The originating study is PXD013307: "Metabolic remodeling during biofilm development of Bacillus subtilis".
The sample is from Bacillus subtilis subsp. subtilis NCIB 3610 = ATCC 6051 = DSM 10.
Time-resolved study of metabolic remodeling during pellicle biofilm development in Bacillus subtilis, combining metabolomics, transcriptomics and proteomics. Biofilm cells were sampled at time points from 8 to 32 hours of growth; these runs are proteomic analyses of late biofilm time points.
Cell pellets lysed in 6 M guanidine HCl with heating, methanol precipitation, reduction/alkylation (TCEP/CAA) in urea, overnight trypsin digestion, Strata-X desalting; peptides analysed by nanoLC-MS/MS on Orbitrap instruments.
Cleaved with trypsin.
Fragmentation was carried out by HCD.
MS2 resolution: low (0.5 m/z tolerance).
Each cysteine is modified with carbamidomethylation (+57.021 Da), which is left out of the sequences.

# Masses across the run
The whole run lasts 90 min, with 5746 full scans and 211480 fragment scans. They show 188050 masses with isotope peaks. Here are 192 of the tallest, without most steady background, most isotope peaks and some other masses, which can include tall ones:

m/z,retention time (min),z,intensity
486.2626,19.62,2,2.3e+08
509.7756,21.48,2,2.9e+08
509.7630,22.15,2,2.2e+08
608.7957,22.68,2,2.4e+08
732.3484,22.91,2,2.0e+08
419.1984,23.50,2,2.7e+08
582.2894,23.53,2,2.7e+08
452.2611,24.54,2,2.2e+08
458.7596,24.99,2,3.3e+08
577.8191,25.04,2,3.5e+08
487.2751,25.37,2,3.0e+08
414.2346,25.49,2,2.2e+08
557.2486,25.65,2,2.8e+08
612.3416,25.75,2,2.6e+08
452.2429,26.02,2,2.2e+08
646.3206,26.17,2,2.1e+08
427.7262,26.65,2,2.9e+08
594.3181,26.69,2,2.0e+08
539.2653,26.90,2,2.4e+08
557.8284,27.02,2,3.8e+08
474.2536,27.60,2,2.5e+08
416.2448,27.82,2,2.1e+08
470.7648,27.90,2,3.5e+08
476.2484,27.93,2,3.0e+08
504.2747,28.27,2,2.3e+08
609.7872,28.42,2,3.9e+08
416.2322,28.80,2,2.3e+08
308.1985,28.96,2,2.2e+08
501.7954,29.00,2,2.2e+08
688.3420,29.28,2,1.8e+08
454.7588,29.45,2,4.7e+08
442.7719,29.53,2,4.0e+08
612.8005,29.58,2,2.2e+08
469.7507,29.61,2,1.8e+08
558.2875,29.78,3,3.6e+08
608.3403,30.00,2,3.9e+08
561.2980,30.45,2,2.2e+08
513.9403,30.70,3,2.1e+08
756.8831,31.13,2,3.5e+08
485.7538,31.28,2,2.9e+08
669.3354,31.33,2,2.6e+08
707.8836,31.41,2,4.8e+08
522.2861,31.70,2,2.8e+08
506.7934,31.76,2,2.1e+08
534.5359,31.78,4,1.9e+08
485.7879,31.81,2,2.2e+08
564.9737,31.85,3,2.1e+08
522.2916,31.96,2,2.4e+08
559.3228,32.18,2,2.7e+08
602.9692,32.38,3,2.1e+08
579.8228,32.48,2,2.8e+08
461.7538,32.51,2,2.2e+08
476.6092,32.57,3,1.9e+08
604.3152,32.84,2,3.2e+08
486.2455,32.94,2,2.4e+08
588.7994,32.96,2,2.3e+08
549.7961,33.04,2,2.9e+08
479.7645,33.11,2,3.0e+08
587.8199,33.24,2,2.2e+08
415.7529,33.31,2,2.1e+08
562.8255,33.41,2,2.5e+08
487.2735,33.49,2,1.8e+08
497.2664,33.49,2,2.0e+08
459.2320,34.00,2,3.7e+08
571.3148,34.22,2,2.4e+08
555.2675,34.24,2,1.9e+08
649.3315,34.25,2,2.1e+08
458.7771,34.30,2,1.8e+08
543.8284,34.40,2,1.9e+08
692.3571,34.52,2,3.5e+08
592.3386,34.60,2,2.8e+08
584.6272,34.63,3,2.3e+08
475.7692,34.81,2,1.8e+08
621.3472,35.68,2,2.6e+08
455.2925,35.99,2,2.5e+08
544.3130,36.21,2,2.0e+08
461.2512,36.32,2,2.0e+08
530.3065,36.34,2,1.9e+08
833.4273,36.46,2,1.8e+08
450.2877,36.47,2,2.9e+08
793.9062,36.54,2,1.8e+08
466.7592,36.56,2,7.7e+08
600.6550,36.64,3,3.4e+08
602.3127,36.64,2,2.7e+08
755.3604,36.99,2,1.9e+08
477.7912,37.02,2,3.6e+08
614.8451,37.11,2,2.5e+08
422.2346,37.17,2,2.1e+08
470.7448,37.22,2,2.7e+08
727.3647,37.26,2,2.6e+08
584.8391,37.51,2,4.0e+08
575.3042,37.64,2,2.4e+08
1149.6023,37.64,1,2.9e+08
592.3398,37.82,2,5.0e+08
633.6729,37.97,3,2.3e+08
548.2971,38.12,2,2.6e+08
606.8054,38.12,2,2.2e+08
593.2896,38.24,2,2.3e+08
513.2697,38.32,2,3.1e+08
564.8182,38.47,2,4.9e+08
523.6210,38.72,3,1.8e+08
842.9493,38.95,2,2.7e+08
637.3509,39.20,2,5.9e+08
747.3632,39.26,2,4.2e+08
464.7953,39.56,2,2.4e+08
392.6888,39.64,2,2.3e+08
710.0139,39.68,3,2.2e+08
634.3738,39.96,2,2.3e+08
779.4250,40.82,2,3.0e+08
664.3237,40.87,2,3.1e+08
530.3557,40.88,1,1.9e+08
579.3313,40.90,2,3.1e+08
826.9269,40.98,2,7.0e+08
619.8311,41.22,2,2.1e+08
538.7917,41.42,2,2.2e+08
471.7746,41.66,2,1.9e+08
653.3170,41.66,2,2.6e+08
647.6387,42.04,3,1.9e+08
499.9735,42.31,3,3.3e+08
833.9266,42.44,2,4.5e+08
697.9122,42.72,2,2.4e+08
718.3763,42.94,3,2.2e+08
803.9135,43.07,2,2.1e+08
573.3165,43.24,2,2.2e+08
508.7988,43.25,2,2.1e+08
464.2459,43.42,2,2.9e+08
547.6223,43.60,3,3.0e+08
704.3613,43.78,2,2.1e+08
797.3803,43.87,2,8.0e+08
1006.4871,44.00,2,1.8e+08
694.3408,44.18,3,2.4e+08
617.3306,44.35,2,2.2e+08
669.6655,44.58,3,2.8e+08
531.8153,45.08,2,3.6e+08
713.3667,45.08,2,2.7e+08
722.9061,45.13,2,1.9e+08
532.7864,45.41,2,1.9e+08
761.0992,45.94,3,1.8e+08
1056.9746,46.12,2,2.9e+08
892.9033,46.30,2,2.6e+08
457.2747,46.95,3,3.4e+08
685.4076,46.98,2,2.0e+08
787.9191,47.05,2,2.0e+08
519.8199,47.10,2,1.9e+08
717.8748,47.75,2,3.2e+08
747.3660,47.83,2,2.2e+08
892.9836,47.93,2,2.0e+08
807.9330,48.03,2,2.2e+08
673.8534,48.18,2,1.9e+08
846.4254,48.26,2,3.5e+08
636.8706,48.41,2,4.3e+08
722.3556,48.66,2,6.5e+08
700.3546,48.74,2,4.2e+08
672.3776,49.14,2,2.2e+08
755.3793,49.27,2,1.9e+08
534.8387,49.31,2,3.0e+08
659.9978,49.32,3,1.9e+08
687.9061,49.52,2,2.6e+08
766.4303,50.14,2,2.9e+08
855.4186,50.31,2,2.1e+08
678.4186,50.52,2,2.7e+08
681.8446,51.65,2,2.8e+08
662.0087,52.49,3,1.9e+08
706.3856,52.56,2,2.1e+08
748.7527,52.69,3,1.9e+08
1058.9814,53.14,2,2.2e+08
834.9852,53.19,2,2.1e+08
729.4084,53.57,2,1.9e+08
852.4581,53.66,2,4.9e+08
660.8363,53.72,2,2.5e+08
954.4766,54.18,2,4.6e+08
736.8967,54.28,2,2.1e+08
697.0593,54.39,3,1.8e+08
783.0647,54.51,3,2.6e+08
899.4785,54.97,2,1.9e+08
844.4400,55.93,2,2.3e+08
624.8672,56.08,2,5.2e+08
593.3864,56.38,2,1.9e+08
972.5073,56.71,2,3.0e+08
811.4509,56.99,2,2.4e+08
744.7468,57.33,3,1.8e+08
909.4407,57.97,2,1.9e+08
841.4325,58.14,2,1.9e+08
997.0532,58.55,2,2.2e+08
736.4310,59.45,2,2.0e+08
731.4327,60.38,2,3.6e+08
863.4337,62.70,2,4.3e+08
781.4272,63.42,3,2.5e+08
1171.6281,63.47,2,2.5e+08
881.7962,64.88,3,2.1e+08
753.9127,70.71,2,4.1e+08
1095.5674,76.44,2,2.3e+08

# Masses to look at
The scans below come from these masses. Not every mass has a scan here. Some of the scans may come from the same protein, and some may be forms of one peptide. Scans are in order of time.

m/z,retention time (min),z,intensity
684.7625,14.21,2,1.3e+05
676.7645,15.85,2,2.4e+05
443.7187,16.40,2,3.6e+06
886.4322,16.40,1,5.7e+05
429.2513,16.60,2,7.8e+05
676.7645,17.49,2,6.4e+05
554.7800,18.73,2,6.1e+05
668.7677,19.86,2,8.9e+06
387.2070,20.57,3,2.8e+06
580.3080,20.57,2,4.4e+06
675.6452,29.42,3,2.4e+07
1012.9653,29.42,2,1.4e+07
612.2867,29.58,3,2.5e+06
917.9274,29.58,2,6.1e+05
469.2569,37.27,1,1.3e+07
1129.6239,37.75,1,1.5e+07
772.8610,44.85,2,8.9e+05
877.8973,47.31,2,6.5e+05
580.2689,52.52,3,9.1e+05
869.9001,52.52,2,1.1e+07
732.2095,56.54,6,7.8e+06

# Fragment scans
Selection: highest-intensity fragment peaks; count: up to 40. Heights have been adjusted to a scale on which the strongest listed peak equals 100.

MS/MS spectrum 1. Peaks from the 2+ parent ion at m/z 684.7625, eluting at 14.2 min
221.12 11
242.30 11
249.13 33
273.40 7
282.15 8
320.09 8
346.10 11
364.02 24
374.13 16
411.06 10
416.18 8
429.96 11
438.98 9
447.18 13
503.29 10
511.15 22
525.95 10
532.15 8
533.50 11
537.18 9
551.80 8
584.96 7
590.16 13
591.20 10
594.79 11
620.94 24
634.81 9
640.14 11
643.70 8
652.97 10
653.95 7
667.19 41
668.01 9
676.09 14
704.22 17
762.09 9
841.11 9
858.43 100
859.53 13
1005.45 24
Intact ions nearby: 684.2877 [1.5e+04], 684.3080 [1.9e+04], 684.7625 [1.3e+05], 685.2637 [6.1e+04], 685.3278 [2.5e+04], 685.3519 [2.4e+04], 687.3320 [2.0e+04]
Putative IDs:
  M[Oxidation]TDM[Oxidation]PGNGENDR | very high
From: Uncharacterized protein YddJ (yddJ, P96647)
Ions assigned: 221.12 (a2) | 249.13 (b2) | 346.10 (b3-H2O) | 364.02 (b3) | 429.96 (y8++) | 503.29 (y9++) | 511.15 (b4) | 551.80 (y10-H2O++) | 590.16 (y5 or b5-H2O) | 676.09 (prec-H2O++) | 704.22 (y6) | 858.43 (y8) | 859.53 (y8 isotope) | 1005.45 (y9)

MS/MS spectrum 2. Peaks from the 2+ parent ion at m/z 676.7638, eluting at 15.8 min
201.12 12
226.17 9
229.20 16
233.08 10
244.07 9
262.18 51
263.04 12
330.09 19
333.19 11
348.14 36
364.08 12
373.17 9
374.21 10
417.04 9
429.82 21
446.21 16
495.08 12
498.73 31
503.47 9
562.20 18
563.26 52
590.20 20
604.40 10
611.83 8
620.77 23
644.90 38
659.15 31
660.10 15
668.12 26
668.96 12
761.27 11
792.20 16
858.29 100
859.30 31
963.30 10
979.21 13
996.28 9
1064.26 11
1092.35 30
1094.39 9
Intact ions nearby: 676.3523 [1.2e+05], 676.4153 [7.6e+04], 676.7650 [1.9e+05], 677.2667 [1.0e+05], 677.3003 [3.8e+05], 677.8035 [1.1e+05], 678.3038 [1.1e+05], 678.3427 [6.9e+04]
Against scan 1, the neutral mass is about 16.00 Da lighter. The peaks in common include scan 1's y8, y8++ and y9++. Moved by the same mass: scan 1's b2 to 233.08, b3 to 348.14, b4 to 495.08.
Putative IDs:
  MTDM[Oxidation]PGNGENDR | moderate
  M[Oxidation]TDMPGNGENDR | very low
The doubt is over which residue is modified.
From: Uncharacterized protein YddJ (yddJ, P96647)
Ions assigned for the leading candidate: 233.08 (b2) | 330.09 (b3-H2O) | 348.14 (b3) | 429.82 (y8++) | 495.08 (b4) | 503.47 (y9++) | 590.20 (y5) | 761.27 (y7) | 858.29 (y8) | 859.30 (y8 isotope)

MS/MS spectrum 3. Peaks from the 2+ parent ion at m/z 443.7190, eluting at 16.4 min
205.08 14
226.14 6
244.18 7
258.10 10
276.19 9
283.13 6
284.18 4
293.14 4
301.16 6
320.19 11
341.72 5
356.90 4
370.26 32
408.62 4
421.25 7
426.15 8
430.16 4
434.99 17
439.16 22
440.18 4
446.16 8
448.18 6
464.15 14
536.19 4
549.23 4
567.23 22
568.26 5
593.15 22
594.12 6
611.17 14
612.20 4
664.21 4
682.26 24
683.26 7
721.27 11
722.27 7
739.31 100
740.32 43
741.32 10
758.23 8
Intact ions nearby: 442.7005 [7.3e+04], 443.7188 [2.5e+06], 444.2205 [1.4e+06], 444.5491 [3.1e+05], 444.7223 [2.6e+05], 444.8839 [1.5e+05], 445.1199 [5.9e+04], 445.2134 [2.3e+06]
Putative IDs:
  FGDKYEK | very high
From: Uncharacterized protein YddJ (yddJ, P96647)
Ions assigned: 205.08 (b2) | 258.10 (y2-H2O) | 276.19 (y2) | 320.19 (b3) | 341.72 (y5++) | 370.26 (y6++) | 421.25 (y3-H2O) | 430.16 (b4-H2O) | 434.99 (prec-H2O++) | 439.16 (y3) | 440.18 (y3 isotope) | 448.18 (b4) | 549.23 (y4-H2O) | 567.23 (y4) | 568.26 (y4 isotope) | 593.15 (b5-H2O) | 611.17 (b5) | 612.20 (b5 isotope) | 664.21 (y5-H2O) | 682.26 (y5) | 683.26 (y5 isotope) | 721.27 (y6-H2O) | 739.31 (y6)

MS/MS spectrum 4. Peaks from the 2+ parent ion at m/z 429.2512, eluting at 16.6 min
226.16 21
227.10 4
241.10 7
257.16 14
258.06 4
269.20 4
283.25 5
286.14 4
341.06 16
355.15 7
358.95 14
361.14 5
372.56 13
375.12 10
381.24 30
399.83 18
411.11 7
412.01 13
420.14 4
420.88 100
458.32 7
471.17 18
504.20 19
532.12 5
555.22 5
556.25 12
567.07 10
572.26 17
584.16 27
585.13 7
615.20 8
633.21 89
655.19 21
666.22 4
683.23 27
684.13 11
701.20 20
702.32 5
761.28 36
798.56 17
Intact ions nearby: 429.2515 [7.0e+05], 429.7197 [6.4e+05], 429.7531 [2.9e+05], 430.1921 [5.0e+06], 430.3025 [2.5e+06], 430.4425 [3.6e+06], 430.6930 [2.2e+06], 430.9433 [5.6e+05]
Putative IDs:
  RENAIVR | very high
From: Uncharacterized protein YddJ (yddJ, P96647)
Ions assigned: 286.14 (b2) | 399.83 (b3) | 420.14 (prec-H2O++) | 458.32 (y4) | 471.17 (b4) | 555.22 (y5-NH3) | 567.07 (b5-NH3) | 572.26 (y5) | 584.16 (b5) | 585.13 (b5 isotope) | 666.22 (b6-NH3) | 683.23 (b6) | 684.13 (b6 isotope) | 701.20 (y6) | 702.32 (y6 isotope)

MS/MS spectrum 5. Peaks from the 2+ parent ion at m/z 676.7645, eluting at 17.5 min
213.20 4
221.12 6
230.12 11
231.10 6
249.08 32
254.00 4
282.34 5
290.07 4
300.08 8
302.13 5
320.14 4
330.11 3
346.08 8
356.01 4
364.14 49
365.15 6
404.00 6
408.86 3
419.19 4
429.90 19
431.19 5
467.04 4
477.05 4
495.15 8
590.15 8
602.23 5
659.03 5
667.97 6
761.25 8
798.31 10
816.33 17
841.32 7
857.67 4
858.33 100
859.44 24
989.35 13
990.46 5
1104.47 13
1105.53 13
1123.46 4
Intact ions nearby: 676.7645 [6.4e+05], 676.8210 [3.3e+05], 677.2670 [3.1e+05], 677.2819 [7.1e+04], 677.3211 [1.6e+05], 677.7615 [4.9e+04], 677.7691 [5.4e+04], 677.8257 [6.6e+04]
Against scan 1, this peptide measures about 16.00 Da lighter. Recurring here: scan 1's b2, b3, y8 and y8++. Moved by the same mass: scan 1's b4 to 495.15, y9 to 989.35.
Putative IDs:
  M[Oxidation]TDMPGNGENDR | very high
From: Uncharacterized protein YddJ (yddJ, P96647)
Ions assigned: 221.12 (a2) | 249.08 (b2) | 290.07 (y2) | 346.08 (b3-H2O) | 364.14 (b3) | 365.15 (b3 isotope) | 429.90 (y8++) | 467.04 (a4) | 477.05 (b4-H2O) | 495.15 (b4) | 590.15 (y5) | 761.25 (y7) | 841.32 (y8-NH3) | 858.33 (y8) | 859.44 (y8 isotope) | 989.35 (y9) | 990.46 (y9 isotope) | 1104.47 (y10)

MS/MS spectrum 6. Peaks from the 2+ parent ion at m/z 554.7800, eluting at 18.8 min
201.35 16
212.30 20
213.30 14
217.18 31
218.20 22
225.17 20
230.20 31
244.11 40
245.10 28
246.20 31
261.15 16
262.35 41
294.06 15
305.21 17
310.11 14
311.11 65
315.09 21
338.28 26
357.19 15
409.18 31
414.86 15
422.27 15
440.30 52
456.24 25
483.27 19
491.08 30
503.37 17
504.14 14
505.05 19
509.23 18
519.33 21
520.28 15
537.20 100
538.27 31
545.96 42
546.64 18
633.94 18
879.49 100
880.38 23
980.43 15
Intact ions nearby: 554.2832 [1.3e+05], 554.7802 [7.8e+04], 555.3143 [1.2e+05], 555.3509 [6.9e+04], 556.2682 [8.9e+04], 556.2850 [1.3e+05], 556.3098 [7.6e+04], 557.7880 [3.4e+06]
Putative IDs:
  KTPDYEEVK | very high
From: Uncharacterized protein YddJ (yddJ, P96647)
Ions assigned: 212.30 (b2-H2O) | 230.20 (b2) | 246.20 (y2) | 310.11 (b3-NH3) | 357.19 (y3-H2O) | 440.30 (y7++) | 491.08 (y8++) | 545.96 (prec-H2O++) | 546.64 (prec-NH3++) | 879.49 (y7) | 880.38 (y7 isotope) | 980.43 (y8)

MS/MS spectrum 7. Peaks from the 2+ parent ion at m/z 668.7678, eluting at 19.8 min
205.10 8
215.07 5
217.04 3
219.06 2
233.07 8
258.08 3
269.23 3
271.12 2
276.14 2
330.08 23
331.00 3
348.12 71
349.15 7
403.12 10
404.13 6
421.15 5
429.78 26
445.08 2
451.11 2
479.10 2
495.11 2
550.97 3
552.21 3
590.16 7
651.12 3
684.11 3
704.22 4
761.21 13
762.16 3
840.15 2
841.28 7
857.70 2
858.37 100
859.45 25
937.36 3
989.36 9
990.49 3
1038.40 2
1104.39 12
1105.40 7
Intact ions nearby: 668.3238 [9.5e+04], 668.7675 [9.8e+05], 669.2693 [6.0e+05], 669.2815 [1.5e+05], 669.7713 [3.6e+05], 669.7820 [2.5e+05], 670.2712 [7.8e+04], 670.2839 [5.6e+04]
Against scan 5, this peptide measures about 15.99 Da lighter. Shared peaks include scan 5's y5, y7, y8, y8++, y9 and y10. Moved by the same mass: scan 5's b2 to 233.07, b3 to 348.12, b4 to 479.10.
Putative IDs:
  MTDMPGNGENDR | very high
From: Uncharacterized protein YddJ (yddJ, P96647)
Ions assigned: 205.10 (a2) | 215.07 (b2-H2O) | 233.07 (b2) | 330.08 (b3-H2O) | 348.12 (b3) | 404.13 (y3) | 429.78 (y8++) | 451.11 (a4) | 479.10 (b4) | 590.16 (y5) | 704.22 (y6) | 761.21 (y7) | 762.16 (y7 isotope) | 841.28 (y8-NH3) | 858.37 (y8) | 859.45 (y8 isotope) | 989.36 (y9) | 990.49 (y9 isotope) | 1104.39 (y10) | 1105.40 (y10 isotope)

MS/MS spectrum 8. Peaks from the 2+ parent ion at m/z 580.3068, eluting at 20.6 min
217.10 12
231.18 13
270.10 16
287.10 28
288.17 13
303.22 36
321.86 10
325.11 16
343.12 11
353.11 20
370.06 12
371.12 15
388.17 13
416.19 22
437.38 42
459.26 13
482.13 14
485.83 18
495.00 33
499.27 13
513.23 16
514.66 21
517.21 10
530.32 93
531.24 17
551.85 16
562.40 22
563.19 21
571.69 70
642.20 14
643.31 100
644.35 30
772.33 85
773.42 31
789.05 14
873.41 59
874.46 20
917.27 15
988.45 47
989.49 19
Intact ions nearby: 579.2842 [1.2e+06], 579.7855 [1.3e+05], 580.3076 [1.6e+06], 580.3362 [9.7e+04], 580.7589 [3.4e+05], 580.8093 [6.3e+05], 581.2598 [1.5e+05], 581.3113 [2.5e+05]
Putative IDs:
  GNDTEINIKR | very high
From: Uncharacterized protein YddJ (yddJ, P96647)
Ions assigned: 270.10 (b3-NH3) | 287.10 (b3) | 303.22 (y2) | 370.06 (b4-H2O) | 371.12 (b4-NH3) | 388.17 (b4) | 416.19 (y3) | 437.38 (y7++) | 485.83 (y8-H2O++) | 495.00 (y8++) | 513.23 (y4-NH3) | 517.21 (b5) | 530.32 (y4) | 531.24 (y4 isotope) | 551.85 (y9++) | 571.69 (prec-H2O++) | 643.31 (y5) | 644.35 (y5 isotope) | 772.33 (y6) | 773.42 (y6 isotope) | 873.41 (y7) | 874.46 (y7 isotope) | 988.45 (y8) | 989.49 (y8 isotope)

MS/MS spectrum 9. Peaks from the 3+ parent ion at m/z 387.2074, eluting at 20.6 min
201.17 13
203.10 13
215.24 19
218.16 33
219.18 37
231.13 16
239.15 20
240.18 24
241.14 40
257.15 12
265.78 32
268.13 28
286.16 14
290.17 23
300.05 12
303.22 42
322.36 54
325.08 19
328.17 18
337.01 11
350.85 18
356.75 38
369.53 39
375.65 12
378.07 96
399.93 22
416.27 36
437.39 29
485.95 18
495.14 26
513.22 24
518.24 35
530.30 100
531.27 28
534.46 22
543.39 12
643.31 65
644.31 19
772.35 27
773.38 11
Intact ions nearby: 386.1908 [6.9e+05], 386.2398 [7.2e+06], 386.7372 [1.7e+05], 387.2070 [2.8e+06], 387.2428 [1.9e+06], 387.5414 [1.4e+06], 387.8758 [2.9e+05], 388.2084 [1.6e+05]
Same neutral mass as scan 8, in a different charge state and at about the same time. Recurring here: scan 8's y2, y3, y4, y5, y6 and y7++.
Putative IDs:
  GNDTEINIKR | very high
From: Uncharacterized protein YddJ (yddJ, P96647)
Ions assigned: 265.78 (y4++) | 286.16 (y2-NH3) | 303.22 (y2) | 322.36 (y5++) | 416.27 (y3) | 437.39 (y7++) | 530.30 (y4) | 531.27 (y4 isotope) | 643.31 (y5) | 644.31 (y5 isotope) | 772.35 (y6) | 773.38 (y6 isotope)

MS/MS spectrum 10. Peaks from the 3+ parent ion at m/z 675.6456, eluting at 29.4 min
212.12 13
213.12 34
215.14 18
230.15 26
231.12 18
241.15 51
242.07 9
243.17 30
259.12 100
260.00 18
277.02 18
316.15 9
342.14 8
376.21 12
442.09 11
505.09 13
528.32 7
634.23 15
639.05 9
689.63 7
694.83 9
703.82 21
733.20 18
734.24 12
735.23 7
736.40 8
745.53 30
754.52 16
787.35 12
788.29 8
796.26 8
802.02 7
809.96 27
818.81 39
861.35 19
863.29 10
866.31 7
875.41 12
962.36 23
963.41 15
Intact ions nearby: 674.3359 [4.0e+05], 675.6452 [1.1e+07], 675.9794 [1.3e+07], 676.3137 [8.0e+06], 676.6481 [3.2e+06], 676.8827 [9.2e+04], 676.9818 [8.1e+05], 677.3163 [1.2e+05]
Putative IDs:
  KTPDYEEVKGEETELEE | very high
From: Uncharacterized protein YddJ (yddJ, P96647)
Ions assigned: 212.12 (b2-H2O) | 213.12 (b2-NH3) | 230.15 (b2) | 259.12 (y2-H2O) | 277.02 (y2) | 442.09 (b4) | 639.05 (b11++) | 703.82 (b12++) | 818.81 (b14++) | 863.29 (b7) | 875.41 (b15++) | 962.36 (b8) | 963.41 (b8 isotope)

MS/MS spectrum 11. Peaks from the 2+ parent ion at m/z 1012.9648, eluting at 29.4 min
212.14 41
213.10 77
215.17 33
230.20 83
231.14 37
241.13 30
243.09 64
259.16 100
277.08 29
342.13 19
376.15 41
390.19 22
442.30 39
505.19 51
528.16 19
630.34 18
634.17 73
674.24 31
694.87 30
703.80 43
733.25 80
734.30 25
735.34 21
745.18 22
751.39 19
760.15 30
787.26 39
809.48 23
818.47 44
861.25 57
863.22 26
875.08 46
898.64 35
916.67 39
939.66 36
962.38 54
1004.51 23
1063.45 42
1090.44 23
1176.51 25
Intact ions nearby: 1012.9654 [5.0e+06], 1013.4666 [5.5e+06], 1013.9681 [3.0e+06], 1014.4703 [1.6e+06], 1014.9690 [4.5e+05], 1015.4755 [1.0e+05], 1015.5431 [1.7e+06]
Same neutral mass as scan 10, at another charge and at about the same time. Shared peaks include scan 10's b2, b4, b7, b8, b14++, b15++ and y2.
Putative IDs:
  KTPDYEEVKGEETELEE | very high
From: Uncharacterized protein YddJ (yddJ, P96647)
Ions assigned: 212.14 (b2-H2O) | 213.10 (b2-NH3) | 230.20 (b2) | 277.08 (y2) | 390.19 (y3) | 442.30 (b4) | 818.47 (b14++) | 863.22 (b7) | 875.08 (b15++) | 898.64 (y15++) | 939.66 (b16++) | 962.38 (b8) | 1063.45 (y9) | 1090.44 (b9)

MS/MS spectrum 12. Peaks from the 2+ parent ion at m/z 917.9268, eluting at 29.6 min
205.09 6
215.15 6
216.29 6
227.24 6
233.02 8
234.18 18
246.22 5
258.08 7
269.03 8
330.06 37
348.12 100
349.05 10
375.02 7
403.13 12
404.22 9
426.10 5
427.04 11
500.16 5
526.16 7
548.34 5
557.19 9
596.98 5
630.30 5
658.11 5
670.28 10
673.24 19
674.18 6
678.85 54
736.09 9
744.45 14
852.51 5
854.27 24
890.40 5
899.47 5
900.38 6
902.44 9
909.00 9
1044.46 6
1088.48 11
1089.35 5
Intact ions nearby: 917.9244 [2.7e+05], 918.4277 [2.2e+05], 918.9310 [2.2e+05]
Against scan 7, this peptide measures about 498.32 Da heavier. Recurring here: scan 7's b2 and b3. Moved by the same mass, divided by the ion's charge: that scan's y3 to 902.44 (y8 here), y5 to 1088.48 (y10 here), y8++ to 678.85 (y13++ here).
Putative IDs:
  MTDMPGNGENDRLGLSK | very high
From: Uncharacterized protein YddJ (yddJ, P96647)
Ions assigned: 205.09 (a2) | 215.15 (b2-H2O) | 233.02 (b2) | 234.18 (y2) | 330.06 (b3-H2O) | 348.12 (b3) | 404.22 (y4) | 500.16 (y5-NH3) | 630.30 (y12++) | 673.24 (y6) | 674.18 (y6 isotope) | 678.85 (y13++) | 744.45 (y14++) | 852.51 (y16++) | 902.44 (y8) | 909.00 (prec-H2O++) | 1088.48 (y10) | 1089.35 (y10 isotope)

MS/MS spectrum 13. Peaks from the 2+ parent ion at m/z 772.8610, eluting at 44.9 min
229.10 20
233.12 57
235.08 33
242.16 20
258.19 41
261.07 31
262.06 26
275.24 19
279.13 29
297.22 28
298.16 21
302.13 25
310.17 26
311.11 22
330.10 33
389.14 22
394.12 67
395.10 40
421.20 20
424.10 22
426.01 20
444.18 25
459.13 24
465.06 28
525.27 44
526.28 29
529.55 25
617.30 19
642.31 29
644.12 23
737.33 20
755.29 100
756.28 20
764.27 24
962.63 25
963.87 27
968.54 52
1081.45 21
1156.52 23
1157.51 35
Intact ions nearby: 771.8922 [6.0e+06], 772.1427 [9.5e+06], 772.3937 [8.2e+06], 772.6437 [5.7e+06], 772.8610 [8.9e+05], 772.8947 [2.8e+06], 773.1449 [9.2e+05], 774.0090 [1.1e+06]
Putative IDs:
  YDDAIDDVISQYK | very high
From: Uncharacterized protein YddJ (yddJ, P96647)
Ions assigned: 261.07 (b2-H2O) | 279.13 (b2) | 310.17 (y2) | 394.12 (b3) | 421.20 (y3-NH3) | 465.06 (b4) | 525.27 (y4) | 737.33 (y6)

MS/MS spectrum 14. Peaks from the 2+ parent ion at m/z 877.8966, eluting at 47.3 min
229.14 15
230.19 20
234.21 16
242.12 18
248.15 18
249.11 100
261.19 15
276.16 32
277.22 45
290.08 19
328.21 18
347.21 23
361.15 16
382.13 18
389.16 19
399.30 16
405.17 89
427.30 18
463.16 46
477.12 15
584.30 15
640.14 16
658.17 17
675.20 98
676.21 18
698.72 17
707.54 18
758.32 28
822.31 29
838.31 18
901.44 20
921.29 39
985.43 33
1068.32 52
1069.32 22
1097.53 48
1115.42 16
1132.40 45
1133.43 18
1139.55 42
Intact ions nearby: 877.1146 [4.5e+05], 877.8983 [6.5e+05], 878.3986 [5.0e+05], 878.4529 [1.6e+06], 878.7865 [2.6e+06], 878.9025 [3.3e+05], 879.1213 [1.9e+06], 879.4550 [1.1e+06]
Putative IDs:
  YIQFAFYM[Oxidation]PDNSSR | very high
From: Uncharacterized protein YddJ (yddJ, P96647)
Ions assigned: 249.11 (a2) | 277.22 (b2) | 405.17 (b3) | 463.16 (y4) | 658.17 (y6-NH3) | 675.20 (y6) | 676.21 (y6 isotope) | 822.31 (y7) | 985.43 (y8) | 1115.42 (y9-NH3) | 1132.40 (y9) | 1133.43 (y9 isotope)

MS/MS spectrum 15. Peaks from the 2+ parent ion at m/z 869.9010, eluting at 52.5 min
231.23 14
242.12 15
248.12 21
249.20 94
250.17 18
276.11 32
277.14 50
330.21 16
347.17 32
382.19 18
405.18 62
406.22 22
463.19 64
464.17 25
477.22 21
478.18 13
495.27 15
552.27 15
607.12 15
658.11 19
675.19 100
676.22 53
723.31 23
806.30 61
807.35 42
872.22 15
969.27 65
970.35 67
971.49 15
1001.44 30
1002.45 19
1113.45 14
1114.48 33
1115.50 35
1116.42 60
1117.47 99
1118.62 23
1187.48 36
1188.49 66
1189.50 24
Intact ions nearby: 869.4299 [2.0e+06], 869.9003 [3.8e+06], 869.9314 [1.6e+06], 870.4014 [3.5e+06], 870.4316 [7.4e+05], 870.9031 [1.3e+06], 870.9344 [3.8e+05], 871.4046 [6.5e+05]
Against scan 14, the neutral mass is about 15.99 Da lighter. Recurring here: that scan's b2, b3, y4 and y6. Moved by the same mass: that scan's y7 to 806.30, y8 to 969.27, y9 to 1116.42.
Putative IDs:
  YIQFAFYMPDNSSR | very high
From: Uncharacterized protein YddJ (yddJ, P96647)
Ions assigned: 249.20 (a2) | 277.14 (b2) | 405.18 (b3) | 406.22 (b3 isotope) | 463.19 (y4) | 464.17 (y4 isotope) | 552.27 (b4) | 675.19 (y6) | 676.22 (y6 isotope) | 806.30 (y7) | 969.27 (y8) | 1116.42 (y9) | 1187.48 (y10)

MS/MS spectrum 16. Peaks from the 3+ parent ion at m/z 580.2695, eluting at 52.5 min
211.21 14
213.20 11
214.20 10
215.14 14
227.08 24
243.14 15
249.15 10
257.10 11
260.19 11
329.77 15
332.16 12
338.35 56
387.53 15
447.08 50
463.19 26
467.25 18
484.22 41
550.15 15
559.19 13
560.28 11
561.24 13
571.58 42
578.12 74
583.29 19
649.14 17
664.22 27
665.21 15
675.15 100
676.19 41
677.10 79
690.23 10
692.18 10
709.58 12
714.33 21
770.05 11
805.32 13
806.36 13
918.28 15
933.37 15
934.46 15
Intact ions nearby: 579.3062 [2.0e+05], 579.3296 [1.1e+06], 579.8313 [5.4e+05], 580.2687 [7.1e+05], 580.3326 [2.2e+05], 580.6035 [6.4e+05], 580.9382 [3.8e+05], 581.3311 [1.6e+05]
The same neutral mass as scan 15, at another charge and at about the same time. Shared peaks include that scan's y4, y6 and y7.
Putative IDs:
  YIQFAFYMPDNSSR | high
From: Uncharacterized protein YddJ (yddJ, P96647)
Ions assigned: 249.15 (a2) | 332.16 (y3-NH3) | 338.35 (y6++) | 463.19 (y4) | 467.25 (b7++) | 559.19 (y9++) | 578.12 (y5) | 675.15 (y6) | 676.19 (y6 isotope) | 806.36 (y7) | 933.37 (b7)

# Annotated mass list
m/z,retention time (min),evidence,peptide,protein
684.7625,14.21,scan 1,M[Oxidation]TDM[Oxidation]PGNGENDR,yddJ
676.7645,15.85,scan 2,MTDM[Oxidation]PGNGENDR (site uncertain),yddJ
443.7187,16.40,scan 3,FGDKYEK,yddJ
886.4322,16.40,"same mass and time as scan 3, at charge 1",FGDKYEK,yddJ
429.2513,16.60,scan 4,RENAIVR,yddJ
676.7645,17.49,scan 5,M[Oxidation]TDMPGNGENDR,yddJ
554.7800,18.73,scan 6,KTPDYEEVK,yddJ
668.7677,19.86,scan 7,MTDMPGNGENDR,yddJ
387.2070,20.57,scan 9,GNDTEINIKR,yddJ
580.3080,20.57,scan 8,GNDTEINIKR,yddJ
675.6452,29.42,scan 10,KTPDYEEVKGEETELEE,yddJ
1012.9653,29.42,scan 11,KTPDYEEVKGEETELEE,yddJ
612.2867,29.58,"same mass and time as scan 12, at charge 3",MTDMPGNGENDRLGLSK,yddJ
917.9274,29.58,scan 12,MTDMPGNGENDRLGLSK,yddJ
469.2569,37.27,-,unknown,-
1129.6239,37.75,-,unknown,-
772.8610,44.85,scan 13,YDDAIDDVISQYK,yddJ
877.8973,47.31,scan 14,YIQFAFYM[Oxidation]PDNSSR,yddJ
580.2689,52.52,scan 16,YIQFAFYMPDNSSR,yddJ
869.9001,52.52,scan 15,YIQFAFYMPDNSSR,yddJ
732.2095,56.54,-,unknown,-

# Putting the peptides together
- Scans 1, 2, 3, 4, 5, 6, 7, 8, 9, 10, 11, 12, 13, 14, 15 and 16: 9 peptides of Uncharacterized protein YddJ (yddJ, P96647). These scans cover residues 24-36, 40-55, 62-75 and 86-126 of its 126 residues.